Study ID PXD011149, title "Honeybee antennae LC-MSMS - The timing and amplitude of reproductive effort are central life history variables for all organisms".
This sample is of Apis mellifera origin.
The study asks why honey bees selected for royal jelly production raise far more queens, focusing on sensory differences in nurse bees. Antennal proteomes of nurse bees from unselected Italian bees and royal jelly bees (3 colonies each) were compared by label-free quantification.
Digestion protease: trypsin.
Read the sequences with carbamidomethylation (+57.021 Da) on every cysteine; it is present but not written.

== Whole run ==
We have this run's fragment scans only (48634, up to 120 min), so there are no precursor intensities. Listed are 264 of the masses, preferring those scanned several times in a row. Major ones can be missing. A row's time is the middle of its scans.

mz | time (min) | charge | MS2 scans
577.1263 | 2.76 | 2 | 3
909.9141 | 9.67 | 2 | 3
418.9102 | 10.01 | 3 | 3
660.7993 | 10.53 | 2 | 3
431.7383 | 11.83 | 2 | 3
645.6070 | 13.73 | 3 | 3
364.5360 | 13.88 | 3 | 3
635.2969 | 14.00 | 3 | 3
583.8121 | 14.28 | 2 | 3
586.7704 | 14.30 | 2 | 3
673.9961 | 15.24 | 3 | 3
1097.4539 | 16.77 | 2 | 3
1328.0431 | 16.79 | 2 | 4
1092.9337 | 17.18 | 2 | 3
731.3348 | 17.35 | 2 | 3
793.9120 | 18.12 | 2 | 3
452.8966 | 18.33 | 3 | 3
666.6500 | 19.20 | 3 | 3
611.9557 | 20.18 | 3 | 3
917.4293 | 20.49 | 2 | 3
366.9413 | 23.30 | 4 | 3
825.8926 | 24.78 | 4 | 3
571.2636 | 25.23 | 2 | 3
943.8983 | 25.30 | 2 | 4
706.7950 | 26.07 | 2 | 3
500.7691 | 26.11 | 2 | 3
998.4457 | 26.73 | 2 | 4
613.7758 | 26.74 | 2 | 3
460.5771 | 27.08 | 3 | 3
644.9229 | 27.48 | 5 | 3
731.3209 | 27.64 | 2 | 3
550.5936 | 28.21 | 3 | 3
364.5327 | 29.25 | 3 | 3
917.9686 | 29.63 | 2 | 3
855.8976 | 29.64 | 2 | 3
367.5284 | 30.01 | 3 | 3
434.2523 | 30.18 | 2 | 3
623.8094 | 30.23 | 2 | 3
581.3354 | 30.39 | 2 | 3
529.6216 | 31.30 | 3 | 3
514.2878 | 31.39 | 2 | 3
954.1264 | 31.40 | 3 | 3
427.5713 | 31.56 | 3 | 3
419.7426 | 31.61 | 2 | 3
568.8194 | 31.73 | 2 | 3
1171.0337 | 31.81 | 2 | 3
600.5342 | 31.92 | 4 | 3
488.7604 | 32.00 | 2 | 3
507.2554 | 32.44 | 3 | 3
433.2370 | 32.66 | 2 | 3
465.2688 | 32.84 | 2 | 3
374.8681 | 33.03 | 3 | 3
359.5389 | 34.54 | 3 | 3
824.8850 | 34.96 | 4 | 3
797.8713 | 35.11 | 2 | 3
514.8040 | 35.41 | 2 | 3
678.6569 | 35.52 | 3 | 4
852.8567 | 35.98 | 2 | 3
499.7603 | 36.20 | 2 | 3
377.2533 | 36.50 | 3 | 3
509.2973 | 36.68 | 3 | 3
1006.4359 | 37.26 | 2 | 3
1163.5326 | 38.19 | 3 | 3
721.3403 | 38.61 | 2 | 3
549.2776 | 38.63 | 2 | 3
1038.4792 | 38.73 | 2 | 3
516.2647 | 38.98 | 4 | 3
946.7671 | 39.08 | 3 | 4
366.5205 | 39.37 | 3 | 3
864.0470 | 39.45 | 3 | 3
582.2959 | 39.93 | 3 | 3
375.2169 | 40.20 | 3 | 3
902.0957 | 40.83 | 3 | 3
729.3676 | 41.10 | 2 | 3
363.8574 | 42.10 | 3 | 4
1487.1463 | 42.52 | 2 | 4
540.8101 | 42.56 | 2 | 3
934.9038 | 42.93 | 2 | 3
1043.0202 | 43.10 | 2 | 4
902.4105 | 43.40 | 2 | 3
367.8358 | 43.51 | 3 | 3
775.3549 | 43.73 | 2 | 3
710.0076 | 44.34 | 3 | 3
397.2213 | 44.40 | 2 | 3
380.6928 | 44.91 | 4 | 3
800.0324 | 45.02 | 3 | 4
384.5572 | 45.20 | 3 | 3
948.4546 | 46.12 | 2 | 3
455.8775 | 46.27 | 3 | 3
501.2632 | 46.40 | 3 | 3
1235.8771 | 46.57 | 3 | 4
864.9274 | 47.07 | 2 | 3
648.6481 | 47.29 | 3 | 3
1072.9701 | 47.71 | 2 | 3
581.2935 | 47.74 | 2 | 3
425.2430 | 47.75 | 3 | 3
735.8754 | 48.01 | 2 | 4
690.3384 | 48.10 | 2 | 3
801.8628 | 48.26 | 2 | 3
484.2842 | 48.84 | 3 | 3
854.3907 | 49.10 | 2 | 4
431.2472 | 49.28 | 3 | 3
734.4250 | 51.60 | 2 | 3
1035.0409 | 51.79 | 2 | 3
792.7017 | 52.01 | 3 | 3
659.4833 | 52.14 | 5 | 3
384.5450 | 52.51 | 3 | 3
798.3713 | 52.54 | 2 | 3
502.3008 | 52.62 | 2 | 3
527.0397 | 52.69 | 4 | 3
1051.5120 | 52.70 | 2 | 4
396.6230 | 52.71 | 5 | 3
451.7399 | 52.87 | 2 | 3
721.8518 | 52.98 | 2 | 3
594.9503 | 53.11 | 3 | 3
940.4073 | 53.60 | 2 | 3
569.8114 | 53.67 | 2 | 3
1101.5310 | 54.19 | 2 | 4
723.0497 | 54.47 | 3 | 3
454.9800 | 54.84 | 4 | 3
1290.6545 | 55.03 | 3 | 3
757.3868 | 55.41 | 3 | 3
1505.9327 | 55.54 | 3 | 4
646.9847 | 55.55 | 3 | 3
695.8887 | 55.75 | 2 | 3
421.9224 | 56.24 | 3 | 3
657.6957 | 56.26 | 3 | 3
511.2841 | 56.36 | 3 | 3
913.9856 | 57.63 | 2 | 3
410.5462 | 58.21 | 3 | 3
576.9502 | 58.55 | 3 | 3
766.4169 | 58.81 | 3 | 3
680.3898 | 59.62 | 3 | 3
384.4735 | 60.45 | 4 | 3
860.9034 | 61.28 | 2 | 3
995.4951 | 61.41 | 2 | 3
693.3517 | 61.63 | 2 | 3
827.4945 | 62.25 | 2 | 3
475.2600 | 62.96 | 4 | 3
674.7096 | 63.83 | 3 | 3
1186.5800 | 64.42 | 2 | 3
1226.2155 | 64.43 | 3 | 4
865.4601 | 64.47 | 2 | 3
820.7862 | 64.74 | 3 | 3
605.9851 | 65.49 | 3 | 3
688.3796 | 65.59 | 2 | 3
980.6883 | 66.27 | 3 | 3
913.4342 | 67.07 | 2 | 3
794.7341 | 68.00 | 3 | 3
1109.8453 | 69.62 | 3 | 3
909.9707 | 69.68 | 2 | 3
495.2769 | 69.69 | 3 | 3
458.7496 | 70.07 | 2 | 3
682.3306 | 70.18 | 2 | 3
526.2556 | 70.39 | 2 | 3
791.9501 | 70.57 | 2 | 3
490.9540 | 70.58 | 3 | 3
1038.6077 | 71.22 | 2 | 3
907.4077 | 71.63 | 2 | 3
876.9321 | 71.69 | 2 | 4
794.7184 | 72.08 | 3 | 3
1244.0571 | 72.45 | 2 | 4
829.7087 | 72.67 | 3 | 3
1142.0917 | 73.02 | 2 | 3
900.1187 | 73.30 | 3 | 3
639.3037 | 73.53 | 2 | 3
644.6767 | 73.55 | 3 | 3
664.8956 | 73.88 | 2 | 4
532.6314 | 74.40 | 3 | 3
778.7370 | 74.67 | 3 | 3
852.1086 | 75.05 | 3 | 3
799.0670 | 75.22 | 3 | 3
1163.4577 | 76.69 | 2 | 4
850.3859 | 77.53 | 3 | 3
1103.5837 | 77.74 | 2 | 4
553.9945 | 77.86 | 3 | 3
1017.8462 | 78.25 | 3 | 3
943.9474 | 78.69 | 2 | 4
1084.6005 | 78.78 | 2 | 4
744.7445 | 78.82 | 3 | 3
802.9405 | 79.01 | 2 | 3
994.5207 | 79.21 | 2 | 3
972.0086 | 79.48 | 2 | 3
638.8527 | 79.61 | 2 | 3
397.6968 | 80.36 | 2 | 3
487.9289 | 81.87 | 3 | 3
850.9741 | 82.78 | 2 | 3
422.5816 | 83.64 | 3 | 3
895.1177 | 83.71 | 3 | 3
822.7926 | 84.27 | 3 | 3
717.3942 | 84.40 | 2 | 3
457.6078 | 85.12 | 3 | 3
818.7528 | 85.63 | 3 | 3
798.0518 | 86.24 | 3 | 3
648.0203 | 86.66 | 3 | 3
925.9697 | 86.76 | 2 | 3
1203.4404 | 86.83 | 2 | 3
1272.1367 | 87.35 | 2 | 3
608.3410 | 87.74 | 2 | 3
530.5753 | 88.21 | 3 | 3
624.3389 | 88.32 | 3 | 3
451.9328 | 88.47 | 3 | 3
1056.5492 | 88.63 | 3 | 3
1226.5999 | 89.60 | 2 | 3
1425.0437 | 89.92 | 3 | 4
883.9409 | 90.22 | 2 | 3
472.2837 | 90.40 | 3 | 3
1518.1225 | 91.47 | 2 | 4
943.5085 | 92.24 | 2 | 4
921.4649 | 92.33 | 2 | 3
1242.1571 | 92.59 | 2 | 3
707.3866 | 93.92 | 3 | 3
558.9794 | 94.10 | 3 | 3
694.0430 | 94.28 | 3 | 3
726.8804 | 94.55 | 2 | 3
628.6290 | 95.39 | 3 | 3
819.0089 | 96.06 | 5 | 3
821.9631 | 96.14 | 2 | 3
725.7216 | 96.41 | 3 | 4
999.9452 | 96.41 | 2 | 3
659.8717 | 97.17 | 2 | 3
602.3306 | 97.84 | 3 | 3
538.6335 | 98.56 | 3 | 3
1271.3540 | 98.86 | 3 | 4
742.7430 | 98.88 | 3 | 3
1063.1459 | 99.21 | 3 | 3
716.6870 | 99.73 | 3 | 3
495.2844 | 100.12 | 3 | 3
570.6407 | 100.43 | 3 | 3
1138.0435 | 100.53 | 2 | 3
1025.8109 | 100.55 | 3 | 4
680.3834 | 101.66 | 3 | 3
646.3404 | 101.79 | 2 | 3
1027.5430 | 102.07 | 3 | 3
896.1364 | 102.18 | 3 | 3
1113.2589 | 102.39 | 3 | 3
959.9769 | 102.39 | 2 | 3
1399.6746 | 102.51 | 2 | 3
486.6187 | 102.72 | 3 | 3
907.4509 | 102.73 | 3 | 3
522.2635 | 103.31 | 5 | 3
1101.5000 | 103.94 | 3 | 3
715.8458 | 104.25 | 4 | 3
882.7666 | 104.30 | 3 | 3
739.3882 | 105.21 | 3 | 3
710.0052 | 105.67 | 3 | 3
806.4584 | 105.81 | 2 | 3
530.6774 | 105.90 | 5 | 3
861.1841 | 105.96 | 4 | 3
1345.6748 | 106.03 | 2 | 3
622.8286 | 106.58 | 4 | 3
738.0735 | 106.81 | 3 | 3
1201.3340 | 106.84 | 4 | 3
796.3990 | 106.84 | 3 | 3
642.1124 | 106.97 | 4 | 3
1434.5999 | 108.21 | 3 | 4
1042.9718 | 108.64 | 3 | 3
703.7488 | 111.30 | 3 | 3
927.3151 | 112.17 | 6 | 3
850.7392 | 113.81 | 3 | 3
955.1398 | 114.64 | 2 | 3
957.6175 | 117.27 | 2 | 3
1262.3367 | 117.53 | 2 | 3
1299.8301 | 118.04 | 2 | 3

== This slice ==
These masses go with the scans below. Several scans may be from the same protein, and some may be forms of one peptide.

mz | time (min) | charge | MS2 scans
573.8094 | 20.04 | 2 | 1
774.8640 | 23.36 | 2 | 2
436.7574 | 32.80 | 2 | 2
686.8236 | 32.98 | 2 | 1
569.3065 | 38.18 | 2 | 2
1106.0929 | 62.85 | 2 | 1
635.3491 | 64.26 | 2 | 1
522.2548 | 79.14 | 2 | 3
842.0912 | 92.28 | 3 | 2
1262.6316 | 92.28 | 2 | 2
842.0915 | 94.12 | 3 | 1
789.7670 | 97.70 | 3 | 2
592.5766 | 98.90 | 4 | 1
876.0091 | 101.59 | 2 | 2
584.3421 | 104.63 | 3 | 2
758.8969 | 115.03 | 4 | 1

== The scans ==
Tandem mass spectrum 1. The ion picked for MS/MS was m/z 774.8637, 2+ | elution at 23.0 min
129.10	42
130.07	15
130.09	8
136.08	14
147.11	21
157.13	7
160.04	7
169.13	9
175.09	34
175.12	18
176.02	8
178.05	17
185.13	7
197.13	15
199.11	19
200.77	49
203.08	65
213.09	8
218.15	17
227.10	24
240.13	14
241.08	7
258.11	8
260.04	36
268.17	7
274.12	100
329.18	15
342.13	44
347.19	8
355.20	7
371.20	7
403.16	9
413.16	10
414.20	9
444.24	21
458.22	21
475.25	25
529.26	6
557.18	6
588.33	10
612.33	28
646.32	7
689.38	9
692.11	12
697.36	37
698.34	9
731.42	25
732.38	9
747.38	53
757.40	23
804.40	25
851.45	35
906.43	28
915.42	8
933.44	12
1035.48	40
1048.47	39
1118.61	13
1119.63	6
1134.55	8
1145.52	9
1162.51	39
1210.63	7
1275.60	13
Annotation:
  147.11 y1
  218.15 y2
  347.19 y3
  475.25 y4
  588.33 y5
  689.38 y6
  804.40 y7
  933.44 y8
  1162.51 y10
  1275.60 y11
  203.08 b2
  274.12 b3
  129.10 y1-H2O
  130.09 y1-NH3
  329.18 y3-H2O
  458.22 y4-NH3
  175.09 a2
  414.20 internal-ALND
Match: MAALNDEDTIQEAK [99%]

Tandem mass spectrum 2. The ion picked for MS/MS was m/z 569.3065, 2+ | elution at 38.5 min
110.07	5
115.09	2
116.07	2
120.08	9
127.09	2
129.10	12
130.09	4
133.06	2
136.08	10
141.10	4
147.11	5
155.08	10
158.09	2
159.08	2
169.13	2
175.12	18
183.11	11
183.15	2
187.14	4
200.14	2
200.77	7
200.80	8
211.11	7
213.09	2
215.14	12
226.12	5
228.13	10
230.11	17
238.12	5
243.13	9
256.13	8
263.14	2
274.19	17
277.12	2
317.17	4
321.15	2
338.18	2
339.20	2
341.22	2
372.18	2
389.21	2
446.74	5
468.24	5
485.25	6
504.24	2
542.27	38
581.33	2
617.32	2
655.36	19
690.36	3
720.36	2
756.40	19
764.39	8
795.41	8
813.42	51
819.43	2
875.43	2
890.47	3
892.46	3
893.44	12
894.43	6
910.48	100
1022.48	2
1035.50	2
Annotation:
  175.12 y1
  338.18 y2
  485.25 y3
  542.27 y4
  655.36 y5
  756.40 y6
  813.42 y7
  910.48 y8
  228.13 b2
  158.09 y1-NH3
  321.15 y2-NH3
  795.41 y7-H2O
  892.46 y8-H2O
  893.44 y8-NH3
  446.74 y8-H2O^2
  211.11 b2-NH3
  200.14 a2
  127.09 internal-PG-CO
  155.08 internal-PG
  159.08 internal-GT
  187.14 internal-TI-CO
  215.14 internal-TI
  238.12 internal-PGT-H2O
  256.13 internal-PGT
  120.08 Imm-F
  136.08 Imm-Y
Match: INPGTIGFYR [99%]
Probable second peptide in the scan: LEEFIDDVR [z=2] - b2 243.13, y2 274.19, y3 389.21, y4 504.24, y5 617.32, y6 764.39, y8 1022.48

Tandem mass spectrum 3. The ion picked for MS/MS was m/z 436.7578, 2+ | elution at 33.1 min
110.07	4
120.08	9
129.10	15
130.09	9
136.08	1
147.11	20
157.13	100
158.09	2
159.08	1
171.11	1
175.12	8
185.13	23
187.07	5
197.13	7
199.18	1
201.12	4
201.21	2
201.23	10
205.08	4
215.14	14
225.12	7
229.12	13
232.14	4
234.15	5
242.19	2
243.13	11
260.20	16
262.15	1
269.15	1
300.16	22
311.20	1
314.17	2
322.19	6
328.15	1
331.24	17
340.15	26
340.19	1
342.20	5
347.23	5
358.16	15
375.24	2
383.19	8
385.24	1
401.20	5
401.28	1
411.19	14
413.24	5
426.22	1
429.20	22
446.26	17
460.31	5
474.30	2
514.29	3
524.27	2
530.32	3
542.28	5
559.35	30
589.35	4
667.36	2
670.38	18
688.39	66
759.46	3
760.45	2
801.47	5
Annotation:
  147.11 y1
  260.20 y2
  331.24 y3
  446.26 y4
  559.35 y5
  688.39 y6
  801.47 y7
  185.13 b2
  314.17 b3
  542.28 b5
  129.10 y1-H2O
  130.09 y1-NH3
  242.19 y2-H2O
  670.38 y6-H2O
  524.27 b5-H2O
  157.13 a2
  514.29 a5
  159.08 internal-DA-CO
  187.07 internal-DA
  201.12 internal-LD-CO
  215.14 internal-LE-CO
  225.12 internal-LE-H2O
  229.12 internal-LD
  243.13 internal-LE
  300.16 internal-LDA
  340.15 internal-ELD-H2O
  358.16 internal-ELD
  413.24 internal-LDAL
  429.20 internal-ELDA
Match: ALELDALK [99%]

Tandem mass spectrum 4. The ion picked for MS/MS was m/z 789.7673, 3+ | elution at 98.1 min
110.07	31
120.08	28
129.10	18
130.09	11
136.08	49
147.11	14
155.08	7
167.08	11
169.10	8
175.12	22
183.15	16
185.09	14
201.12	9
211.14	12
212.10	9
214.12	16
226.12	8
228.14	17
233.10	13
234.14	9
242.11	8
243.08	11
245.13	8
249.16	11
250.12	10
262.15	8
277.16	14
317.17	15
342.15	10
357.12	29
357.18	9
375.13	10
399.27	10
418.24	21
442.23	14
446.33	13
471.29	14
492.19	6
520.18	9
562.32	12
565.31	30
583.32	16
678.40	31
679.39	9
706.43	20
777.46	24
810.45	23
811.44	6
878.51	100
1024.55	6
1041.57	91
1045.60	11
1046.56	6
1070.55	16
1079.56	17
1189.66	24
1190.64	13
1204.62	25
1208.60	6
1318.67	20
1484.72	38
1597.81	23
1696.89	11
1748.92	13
Annotation:
  147.11 y1
  471.29 y4
  583.32 b5
  810.45 b7
  1070.55 b9
  1484.72 b12
  1597.81 b13
  1696.89 b14
  129.10 y1-H2O
  130.09 y1-NH3
  175.12 b3-H2O^2
  565.31 b5-H2O
  110.07 Imm-H
  136.08 Imm-Y
Match: RLPTDVQPYHYNIVLSPNLK [90%]

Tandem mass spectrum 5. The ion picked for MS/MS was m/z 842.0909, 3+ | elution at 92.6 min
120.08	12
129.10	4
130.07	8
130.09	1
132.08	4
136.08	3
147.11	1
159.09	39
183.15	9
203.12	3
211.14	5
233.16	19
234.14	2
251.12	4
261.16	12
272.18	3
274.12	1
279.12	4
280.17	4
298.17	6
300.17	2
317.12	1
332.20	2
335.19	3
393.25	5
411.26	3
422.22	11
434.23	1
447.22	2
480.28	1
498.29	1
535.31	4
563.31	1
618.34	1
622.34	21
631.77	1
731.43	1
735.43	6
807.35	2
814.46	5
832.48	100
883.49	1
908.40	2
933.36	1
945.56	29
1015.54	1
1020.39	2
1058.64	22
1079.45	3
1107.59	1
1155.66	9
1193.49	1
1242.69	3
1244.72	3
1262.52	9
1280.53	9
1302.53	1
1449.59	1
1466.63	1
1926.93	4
Annotation:
  147.11 y1
  234.14 y2
  335.19 y3
  422.22 y4
  535.31 y5
  622.34 y6
  735.43 y7
  832.48 y8
  945.56 y9
  1058.64 y10
  1244.72 y11
  261.16 b2
  332.20 b3
  447.22 b4
  807.35 b8
  908.40 b9
  1079.45 b11
  1193.49 b12
  1280.53 b13
  1466.63 b14
  129.10 y1-H2O
  130.09 y1-NH3
  159.09 y3-H2O^2
  814.46 y8-H2O
  1262.52 b13-H2O
  1449.59 b14-NH3
  233.16 a2
  183.15 internal-IP-CO
  211.14 internal-IP
  272.18 internal-WI-CO
  274.12 internal-SW
  280.17 internal-PIS-H2O
  298.17 internal-PIS
  300.17 internal-WI
  411.26 internal-IPIS
  498.29 internal-PISIS
  120.08 Imm-F
Match: FLADGSTDTGNNSWIIPISISTSK [99%]

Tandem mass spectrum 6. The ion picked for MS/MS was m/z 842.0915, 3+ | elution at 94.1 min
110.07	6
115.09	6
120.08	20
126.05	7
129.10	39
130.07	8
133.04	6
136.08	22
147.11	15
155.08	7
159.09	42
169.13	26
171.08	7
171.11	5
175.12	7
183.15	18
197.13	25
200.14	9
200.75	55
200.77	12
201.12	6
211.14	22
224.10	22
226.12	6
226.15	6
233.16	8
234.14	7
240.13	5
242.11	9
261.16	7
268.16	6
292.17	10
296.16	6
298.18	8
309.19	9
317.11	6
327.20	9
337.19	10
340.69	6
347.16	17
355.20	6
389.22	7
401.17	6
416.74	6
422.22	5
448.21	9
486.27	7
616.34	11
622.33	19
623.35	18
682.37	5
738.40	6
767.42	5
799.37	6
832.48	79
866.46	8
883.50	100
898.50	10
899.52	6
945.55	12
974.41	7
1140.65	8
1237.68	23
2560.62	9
The same precursor as scan 5. Recurring here: scan 5's b2, y1, y2, y4, y6, y8 and y9.
Annotation:
  147.11 y1
  234.14 y2
  422.22 y4
  622.33 y6
  832.48 y8
  416.74 y8^2
  945.55 y9
  261.16 b2
  129.10 y1-H2O
  159.09 y3-H2O^2
  233.16 a2
  298.18 internal-PIS
  120.08 Imm-F
Match: FLADGSTDTGNNSWIIPISISTSK [90%]

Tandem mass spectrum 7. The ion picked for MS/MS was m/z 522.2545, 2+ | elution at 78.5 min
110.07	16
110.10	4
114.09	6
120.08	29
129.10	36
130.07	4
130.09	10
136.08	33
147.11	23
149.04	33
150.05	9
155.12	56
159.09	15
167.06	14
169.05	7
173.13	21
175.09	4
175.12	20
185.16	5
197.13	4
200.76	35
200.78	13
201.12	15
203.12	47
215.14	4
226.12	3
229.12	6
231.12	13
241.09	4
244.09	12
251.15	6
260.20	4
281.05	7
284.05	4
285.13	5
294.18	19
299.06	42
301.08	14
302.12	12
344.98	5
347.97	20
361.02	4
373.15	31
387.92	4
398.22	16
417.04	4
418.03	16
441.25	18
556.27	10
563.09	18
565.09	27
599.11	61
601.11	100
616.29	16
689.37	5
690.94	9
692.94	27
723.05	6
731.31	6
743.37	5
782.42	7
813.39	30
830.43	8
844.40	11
Annotation:
  147.11 y1
  294.18 y2
  441.25 y3
  556.27 y4
  813.39 y6
  231.12 b2
  129.10 y1-H2O
  130.09 y1-NH3
  203.12 a2
  120.08 Imm-F
  159.09 Imm-W
Match: VMAWDFFK [99%]

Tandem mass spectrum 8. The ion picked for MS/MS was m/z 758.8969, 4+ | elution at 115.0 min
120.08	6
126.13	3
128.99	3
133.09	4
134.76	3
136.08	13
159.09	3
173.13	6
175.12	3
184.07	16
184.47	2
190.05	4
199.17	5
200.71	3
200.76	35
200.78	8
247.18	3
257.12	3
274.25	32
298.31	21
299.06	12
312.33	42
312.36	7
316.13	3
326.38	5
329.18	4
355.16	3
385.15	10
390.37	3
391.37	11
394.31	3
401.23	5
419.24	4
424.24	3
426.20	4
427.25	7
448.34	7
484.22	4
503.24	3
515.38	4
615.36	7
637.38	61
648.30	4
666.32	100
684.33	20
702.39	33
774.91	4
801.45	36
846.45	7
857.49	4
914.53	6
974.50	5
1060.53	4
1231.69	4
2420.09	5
Annotation:
  175.12 y1
  801.45 y7
  401.23 y7^2
  914.53 y8
  424.24 y11^3
  857.49 y15^2
  159.09 Imm-W
Match: DHPTPGTERTVQQSVESIRLNAAWLAR [35%]

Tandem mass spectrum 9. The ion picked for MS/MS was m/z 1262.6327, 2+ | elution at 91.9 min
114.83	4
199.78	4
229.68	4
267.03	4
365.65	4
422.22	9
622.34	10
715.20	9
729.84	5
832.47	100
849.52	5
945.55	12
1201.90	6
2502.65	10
Same neutral mass as scan 5, in a different charge state. The peaks in common include that scan's y4, y6, y8 and y9.
Annotation:
  422.22 y4
  622.34 y6
  832.47 y8
  945.55 y9
Match: FLADGSTDTGNNSWIIPISISTSK [60%]

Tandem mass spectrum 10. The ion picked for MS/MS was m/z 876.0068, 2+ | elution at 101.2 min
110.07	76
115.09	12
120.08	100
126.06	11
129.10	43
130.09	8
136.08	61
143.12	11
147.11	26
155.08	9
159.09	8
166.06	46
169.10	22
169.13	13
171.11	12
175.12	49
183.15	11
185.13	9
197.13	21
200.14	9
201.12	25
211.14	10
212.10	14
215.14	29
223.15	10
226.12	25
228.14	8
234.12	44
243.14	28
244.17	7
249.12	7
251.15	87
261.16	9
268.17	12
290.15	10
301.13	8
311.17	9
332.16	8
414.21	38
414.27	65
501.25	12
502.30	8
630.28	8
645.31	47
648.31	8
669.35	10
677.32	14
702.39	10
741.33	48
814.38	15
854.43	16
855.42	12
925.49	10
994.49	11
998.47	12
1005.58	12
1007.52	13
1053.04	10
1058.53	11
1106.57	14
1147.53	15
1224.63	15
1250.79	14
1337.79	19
Annotation:
  147.11 y1
  414.27 y4
  1250.79 y12
  1337.79 y13
  251.15 b2
  414.21 b3
  501.25 b4
  129.10 y1-H2O
  130.09 y1-NH3
  223.15 a2
  268.17 internal-PAV
  110.07 Imm-H
  136.08 Imm-Y
Match: IHYSPEALSLLLPAVK [90%]

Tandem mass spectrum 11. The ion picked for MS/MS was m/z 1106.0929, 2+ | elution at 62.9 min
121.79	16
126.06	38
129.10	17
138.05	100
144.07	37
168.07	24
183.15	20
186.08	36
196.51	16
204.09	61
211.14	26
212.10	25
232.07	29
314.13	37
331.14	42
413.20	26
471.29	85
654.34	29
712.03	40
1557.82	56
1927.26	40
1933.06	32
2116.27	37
Annotation:
  471.29 y4
  1557.82 y13
  211.14 b2
  654.34 b6
  129.10 y1-H2O
  183.15 a2
  314.13 internal-PTD
  413.20 internal-PTDV
Match: LPTDVQPYHYNIVLSPNLK [60%]

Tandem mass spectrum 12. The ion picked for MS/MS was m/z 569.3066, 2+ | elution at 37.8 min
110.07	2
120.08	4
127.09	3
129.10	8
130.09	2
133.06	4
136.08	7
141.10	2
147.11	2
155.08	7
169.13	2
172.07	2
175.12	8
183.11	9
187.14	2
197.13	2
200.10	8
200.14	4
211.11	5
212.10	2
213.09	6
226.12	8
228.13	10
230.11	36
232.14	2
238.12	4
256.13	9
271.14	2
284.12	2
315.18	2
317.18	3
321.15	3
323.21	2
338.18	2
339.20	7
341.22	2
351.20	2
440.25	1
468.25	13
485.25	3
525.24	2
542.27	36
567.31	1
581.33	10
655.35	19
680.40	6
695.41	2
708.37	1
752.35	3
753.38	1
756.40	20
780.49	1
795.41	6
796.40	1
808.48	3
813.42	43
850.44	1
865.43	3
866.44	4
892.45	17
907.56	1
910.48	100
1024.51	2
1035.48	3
The same precursor as scan 2. Recurring here: scan 2's y1, y2, y3, y4, y5, y6, y7 and y8.
Annotation:
  175.12 y1
  338.18 y2
  485.25 y3
  542.27 y4
  655.35 y5
  756.40 y6
  813.42 y7
  910.48 y8
  1024.51 y9
  228.13 b2
  321.15 y2-NH3
  525.24 y4-NH3
  795.41 y7-H2O
  796.40 y7-NH3
  211.11 b2-NH3
  200.14 a2
  127.09 internal-PG-CO
  155.08 internal-PG
  212.10 internal-NP
  238.12 internal-PGT-H2O
  256.13 internal-PGT
  120.08 Imm-F
  136.08 Imm-Y
Match: INPGTIGFYR [99%]

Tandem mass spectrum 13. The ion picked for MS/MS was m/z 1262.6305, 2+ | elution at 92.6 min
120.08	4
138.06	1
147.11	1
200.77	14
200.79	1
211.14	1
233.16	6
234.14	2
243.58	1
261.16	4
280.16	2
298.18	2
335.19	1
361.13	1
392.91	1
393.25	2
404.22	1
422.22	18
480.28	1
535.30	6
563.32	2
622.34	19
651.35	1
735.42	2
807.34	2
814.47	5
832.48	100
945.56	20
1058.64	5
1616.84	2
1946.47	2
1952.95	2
Same neutral mass as scan 5, at another charge and at about the same time. Recurring here: scan 5's y3, y4, y5, y6, y7, y8, y9 and y10.
Annotation:
  147.11 y1
  234.14 y2
  335.19 y3
  422.22 y4
  535.30 y5
  622.34 y6
  735.42 y7
  832.48 y8
  945.56 y9
  1058.64 y10
  1616.84 y15
  261.16 b2
  807.34 b8
  404.22 y4-H2O
  814.47 y8-H2O
  233.16 a2
  211.14 internal-IP
  280.16 internal-PIS-H2O
  298.18 internal-PIS
  361.13 internal-DGST
  120.08 Imm-F
Match: FLADGSTDTGNNSWIIPISISTSK [99%]

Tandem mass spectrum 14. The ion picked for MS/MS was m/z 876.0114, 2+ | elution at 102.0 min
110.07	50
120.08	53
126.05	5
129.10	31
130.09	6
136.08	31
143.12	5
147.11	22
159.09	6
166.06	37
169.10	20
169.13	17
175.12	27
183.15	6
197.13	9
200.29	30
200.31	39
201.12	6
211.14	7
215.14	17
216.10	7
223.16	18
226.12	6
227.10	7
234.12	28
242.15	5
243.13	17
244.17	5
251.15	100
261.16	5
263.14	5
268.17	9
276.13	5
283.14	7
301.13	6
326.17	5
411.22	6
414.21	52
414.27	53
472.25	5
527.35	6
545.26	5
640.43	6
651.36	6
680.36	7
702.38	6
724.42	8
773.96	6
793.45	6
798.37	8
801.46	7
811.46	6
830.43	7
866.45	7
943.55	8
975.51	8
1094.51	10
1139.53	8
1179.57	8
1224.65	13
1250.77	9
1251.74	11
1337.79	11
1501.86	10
Same precursor as scan 10. Shared peaks include scan 10's b2, b3, y1, y4, y12 and y13.
Annotation:
  147.11 y1
  414.27 y4
  527.35 y5
  640.43 y6
  1250.77 y12
  1337.79 y13
  251.15 b2
  414.21 b3
  798.37 b7
  1224.65 b11
  129.10 y1-H2O
  130.09 y1-NH3
  223.16 a2
  268.17 internal-PAV
  411.22 internal-PEAL
  110.07 Imm-H
  136.08 Imm-Y
Match: IHYSPEALSLLLPAVK [99%]

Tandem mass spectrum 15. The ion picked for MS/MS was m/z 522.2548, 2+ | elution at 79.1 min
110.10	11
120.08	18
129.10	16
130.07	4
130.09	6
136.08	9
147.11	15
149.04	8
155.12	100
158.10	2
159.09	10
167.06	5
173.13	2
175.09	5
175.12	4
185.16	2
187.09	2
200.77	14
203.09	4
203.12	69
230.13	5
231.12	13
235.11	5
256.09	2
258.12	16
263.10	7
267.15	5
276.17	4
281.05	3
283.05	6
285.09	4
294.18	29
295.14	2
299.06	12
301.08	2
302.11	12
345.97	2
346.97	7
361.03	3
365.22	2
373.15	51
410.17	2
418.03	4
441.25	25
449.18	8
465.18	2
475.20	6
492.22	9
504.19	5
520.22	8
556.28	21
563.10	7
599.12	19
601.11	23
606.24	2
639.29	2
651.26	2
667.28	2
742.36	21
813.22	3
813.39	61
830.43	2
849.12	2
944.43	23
Same precursor as scan 7. Shared peaks include that scan's b2, y1, y2, y3, y4 and y6.
Annotation:
  147.11 y1
  294.18 y2
  441.25 y3
  556.28 y4
  742.36 y5
  813.39 y6
  944.43 y7
  231.12 b2
  129.10 y1-H2O
  130.09 y1-NH3
  276.17 y2-H2O
  203.12 a2
  175.09 internal-MA-CO
  203.09 internal-MA
  230.13 internal-AW-CO
  235.11 internal-DF-CO
  258.12 internal-AW
  263.10 internal-DF
  267.15 internal-FF-CO
  295.14 internal-FF
  302.11 internal-WD
  373.15 internal-AWD
  410.17 internal-DFF
  449.18 internal-WDF
  504.19 internal-MAWD
  520.22 internal-AWDF
  120.08 Imm-F
  159.09 Imm-W
Match: VMAWDFFK [99%]

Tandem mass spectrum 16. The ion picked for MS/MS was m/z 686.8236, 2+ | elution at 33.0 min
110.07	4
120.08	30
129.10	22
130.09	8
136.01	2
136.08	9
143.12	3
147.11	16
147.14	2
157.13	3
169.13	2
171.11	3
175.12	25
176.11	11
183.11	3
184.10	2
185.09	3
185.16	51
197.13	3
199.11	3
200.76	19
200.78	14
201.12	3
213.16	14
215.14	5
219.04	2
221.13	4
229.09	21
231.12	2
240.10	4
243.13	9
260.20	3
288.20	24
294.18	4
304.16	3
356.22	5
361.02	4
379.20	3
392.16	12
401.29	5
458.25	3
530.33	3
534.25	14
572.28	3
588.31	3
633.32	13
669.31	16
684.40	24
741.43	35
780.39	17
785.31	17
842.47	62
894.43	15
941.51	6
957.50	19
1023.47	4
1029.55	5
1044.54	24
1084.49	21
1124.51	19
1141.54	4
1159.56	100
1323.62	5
Annotation:
  175.12 y1
  304.16 y2
  534.25 y4
  633.32 y5
  780.39 y6
  894.43 y7
  1023.47 y8
  221.13 a2
  120.08 Imm-F
Match: FTTENFVTEER [99%]
Probable second peptide in the scan: LVDSDTGPGEILR [z=2] - b2 213.16, y2 288.20, y3 401.29, y4 530.33, y6 684.40, y7 741.43, y8 842.47, y9 957.50, y11 1159.56

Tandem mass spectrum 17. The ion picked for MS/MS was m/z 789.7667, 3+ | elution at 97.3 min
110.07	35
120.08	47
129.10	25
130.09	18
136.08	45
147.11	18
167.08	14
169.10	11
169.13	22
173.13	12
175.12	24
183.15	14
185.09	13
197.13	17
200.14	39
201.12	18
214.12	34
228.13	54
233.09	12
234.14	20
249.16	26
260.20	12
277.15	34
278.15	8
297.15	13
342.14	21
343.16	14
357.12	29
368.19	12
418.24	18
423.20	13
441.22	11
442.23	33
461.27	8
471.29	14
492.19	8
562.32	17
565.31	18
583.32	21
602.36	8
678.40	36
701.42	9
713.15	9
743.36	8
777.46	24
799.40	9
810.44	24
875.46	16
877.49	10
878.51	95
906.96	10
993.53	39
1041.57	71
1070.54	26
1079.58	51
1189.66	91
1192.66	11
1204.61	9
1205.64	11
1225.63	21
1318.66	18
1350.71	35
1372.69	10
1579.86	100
Same precursor as scan 4. Shared peaks include scan 4's b5, b7, y1 and y4.
Annotation:
  147.11 y1
  260.20 y2
  471.29 y4
  583.32 b5
  810.44 b7
  799.40 b13^2
  129.10 y1-H2O
  130.09 y1-NH3
  175.12 b3-H2O^2
  565.31 b5-H2O
  110.07 Imm-H
  136.08 Imm-Y
Match: RLPTDVQPYHYNIVLSPNLK [90%]
Probable second peptide in the scan: VNLDIPPM[+15.9949]VFGSGFTTITNISK [z=3] - b2 214.12, y2 234.14, b4 442.23, y4 461.27, y5 562.32, y8 877.49, y12 1225.63, y13 1372.69

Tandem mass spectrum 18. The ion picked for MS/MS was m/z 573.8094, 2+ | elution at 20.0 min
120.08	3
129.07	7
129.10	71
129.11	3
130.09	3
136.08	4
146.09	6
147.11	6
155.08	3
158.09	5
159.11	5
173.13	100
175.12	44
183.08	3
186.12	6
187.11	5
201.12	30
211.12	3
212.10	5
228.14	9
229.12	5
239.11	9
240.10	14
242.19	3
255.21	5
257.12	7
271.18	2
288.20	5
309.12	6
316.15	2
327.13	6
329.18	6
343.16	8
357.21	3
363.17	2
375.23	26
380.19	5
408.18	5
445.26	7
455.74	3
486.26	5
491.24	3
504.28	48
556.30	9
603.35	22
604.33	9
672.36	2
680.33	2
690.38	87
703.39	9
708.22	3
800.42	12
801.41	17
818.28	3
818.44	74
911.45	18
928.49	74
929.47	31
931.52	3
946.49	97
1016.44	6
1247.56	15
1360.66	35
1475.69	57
Annotation:
  175.12 y1
  288.20 y2
  375.23 y3
  504.28 y4
  603.35 y5
  690.38 y6
  818.44 y7
  946.49 y8
  201.12 b2
  329.18 b3
  158.09 y1-NH3
  271.18 y2-NH3
  486.26 y4-H2O
  672.36 y6-H2O
  800.42 y7-H2O
  801.41 y7-NH3
  929.47 y8-NH3
  173.13 a2
  159.11 internal-SV-CO
  187.11 internal-SV
  228.14 internal-VQ
  229.12 internal-VE
  257.12 internal-QQ
  316.15 internal-SVE
  129.11 Imm-R
Match: TVQQSVESIR [99%]

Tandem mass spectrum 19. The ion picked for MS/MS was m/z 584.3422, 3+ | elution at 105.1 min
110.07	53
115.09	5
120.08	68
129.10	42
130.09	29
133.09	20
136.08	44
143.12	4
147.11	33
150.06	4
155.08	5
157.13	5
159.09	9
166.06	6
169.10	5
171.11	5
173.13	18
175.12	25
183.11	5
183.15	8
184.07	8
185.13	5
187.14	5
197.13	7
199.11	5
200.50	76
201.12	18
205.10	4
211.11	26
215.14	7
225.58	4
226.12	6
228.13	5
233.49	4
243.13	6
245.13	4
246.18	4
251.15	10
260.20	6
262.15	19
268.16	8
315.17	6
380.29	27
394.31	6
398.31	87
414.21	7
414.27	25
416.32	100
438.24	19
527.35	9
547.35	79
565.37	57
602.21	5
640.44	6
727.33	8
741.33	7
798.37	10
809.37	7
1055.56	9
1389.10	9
The same neutral mass as scan 14, in a different charge state, but 3 min later. Recurring here: that scan's b2, b3, b7, y1, y4, y5 and y6.
Annotation:
  147.11 y1
  246.18 y2
  414.27 y4
  527.35 y5
  640.44 y6
  251.15 b2
  414.21 b3
  727.33 b6
  798.37 b7
  129.10 y1-H2O
  130.09 y1-NH3
  268.16 internal-PAV
  110.07 Imm-H
  136.08 Imm-Y
Match: IHYSPEALSLLLPAVK [99%]

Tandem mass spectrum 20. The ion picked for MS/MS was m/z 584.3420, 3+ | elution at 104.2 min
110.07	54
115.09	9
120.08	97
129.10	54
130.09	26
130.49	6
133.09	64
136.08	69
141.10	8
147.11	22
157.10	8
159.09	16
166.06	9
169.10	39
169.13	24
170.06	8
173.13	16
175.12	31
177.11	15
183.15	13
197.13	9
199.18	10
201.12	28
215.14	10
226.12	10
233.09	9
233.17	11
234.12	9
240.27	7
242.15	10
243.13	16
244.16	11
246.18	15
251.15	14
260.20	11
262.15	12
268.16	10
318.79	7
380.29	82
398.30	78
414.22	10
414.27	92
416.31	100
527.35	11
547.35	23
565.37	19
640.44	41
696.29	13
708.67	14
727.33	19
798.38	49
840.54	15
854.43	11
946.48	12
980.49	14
The same precursor as scan 19. Shared peaks include that scan's b3, b6, b7, y1, y2, y4, y5 and y6.
Annotation:
  147.11 y1
  246.18 y2
  414.27 y4
  527.35 y5
  640.44 y6
  840.54 y8
  251.15 b2
  414.22 b3
  727.33 b6
  798.38 b7
  129.10 y1-H2O
  130.09 y1-NH3
  980.49 b9-H2O
  268.16 internal-PAV
  110.07 Imm-H
  136.08 Imm-Y
Match: IHYSPEALSLLLPAVK [99%]

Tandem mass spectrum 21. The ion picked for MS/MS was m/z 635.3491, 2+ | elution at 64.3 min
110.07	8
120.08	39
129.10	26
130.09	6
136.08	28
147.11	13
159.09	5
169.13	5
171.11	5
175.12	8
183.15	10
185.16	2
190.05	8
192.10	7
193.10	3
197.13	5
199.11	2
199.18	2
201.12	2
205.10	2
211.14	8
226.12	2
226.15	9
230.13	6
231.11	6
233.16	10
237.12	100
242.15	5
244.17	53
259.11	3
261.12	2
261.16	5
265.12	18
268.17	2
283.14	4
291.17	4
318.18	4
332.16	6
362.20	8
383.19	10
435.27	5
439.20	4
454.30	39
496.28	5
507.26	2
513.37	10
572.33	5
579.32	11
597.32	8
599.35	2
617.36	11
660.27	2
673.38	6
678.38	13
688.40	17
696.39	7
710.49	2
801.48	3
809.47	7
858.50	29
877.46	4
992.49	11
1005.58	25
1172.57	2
Annotation:
  147.11 y1
  244.17 y2
  454.30 y4
  617.36 y5
  688.40 y6
  858.50 y8
  1005.58 y9
  265.12 b2
  129.10 y1-H2O
  130.09 y1-NH3
  226.15 y2-H2O
  237.12 a2
  171.11 internal-GI
  183.15 internal-PL-CO
  205.10 internal-FG
  211.14 internal-PL
  242.15 internal-GIA
  261.12 internal-YP
  318.18 internal-FGI
  332.16 internal-AYP
  120.08 Imm-F
  136.08 Imm-Y
Match: TYFGIAYPLPK [99%]

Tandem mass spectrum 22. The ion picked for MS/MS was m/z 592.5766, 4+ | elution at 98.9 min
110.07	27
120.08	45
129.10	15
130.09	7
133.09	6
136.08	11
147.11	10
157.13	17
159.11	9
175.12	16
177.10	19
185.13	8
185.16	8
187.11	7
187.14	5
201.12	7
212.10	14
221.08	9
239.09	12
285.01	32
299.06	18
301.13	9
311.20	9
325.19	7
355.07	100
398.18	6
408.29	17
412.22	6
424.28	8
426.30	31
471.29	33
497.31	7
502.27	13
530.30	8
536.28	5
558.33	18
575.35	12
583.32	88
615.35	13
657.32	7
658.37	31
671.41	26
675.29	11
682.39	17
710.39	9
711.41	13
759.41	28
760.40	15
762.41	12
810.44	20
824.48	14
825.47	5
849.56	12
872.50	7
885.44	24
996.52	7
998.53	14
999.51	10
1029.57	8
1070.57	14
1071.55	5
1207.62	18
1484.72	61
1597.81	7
The same neutral mass as scan 17, in a different charge state, but 2 min later. Shared peaks include that scan's b5, b7, y1 and y4.
Annotation:
  147.11 y1
  471.29 y4
  558.33 y5
  671.41 y6
  583.32 b5
  682.39 b6
  810.44 b7
  1070.57 b9
  1207.62 b10
  1484.72 b12
  1597.81 b13
  129.10 y1-H2O
  130.09 y1-NH3
  175.12 b3-H2O^2
  325.19 internal-VQP
  398.18 internal-PYH
  412.22 internal-LSPN
  675.29 internal-PYHYN
  110.07 Imm-H
  136.08 Imm-Y
Match: RLPTDVQPYHYNIVLSPNLK [99%]

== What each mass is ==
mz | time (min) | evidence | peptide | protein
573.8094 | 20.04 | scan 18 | TVQQSVESIR | Aminopeptidase (A0A7M7R8B2)
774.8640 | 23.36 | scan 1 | MAALNDEDTIQEAK | Aminopeptidase (A0A7M7R8B2)
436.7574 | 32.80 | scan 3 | ALELDALK | Aminopeptidase (A0A7M7R8B2)
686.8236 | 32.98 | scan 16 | FTTENFVTEER | Aminopeptidase (A0A7M7R8B2)
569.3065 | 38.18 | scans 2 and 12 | INPGTIGFYR | Aminopeptidase (A0A7M7R8B2)
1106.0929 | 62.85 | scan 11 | LPTDVQPYHYNIVLSPNLK (uncertain) | Aminopeptidase (A0A7M7R8B2), if the peptide is right
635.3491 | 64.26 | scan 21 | TYFGIAYPLPK | Aminopeptidase (A0A7M7R8B2)
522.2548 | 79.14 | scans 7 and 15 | VMAWDFFK | Aminopeptidase (A0A7M7R8B2)
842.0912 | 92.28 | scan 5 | FLADGSTDTGNNSWIIPISISTSK | Aminopeptidase (A0A7M7R8B2)
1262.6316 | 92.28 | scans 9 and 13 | FLADGSTDTGNNSWIIPISISTSK | Aminopeptidase (A0A7M7R8B2)
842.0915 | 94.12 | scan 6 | FLADGSTDTGNNSWIIPISISTSK | Aminopeptidase (A0A7M7R8B2)
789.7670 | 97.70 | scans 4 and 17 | RLPTDVQPYHYNIVLSPNLK | Aminopeptidase (A0A7M7R8B2)
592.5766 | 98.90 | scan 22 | RLPTDVQPYHYNIVLSPNLK | Aminopeptidase (A0A7M7R8B2)
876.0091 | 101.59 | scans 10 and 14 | IHYSPEALSLLLPAVK | Aminopeptidase (A0A7M7R8B2)
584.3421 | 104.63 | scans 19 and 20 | IHYSPEALSLLLPAVK | Aminopeptidase (A0A7M7R8B2)
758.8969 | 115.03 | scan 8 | DHPTPGTERTVQQSVESIRLNAAWLAR (only a guess) | Aminopeptidase (A0A7M7R8B2), if the peptide is right

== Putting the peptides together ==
- Scans 1, 2, 3, 4, 5, 6, 7, 10, 12, 13, 14, 15, 16, 17, 18, 19, 20, 21 and 22: 10 peptides of Aminopeptidase (410769, A0A7M7R8B2). These scans cover residues 11-30, 250-260, 363-370, 482-505, 536-561, 668-681, 779-786, 808-818 and 837-846 of its 867 residues. Scans 8, 9 and 11 may belong here too.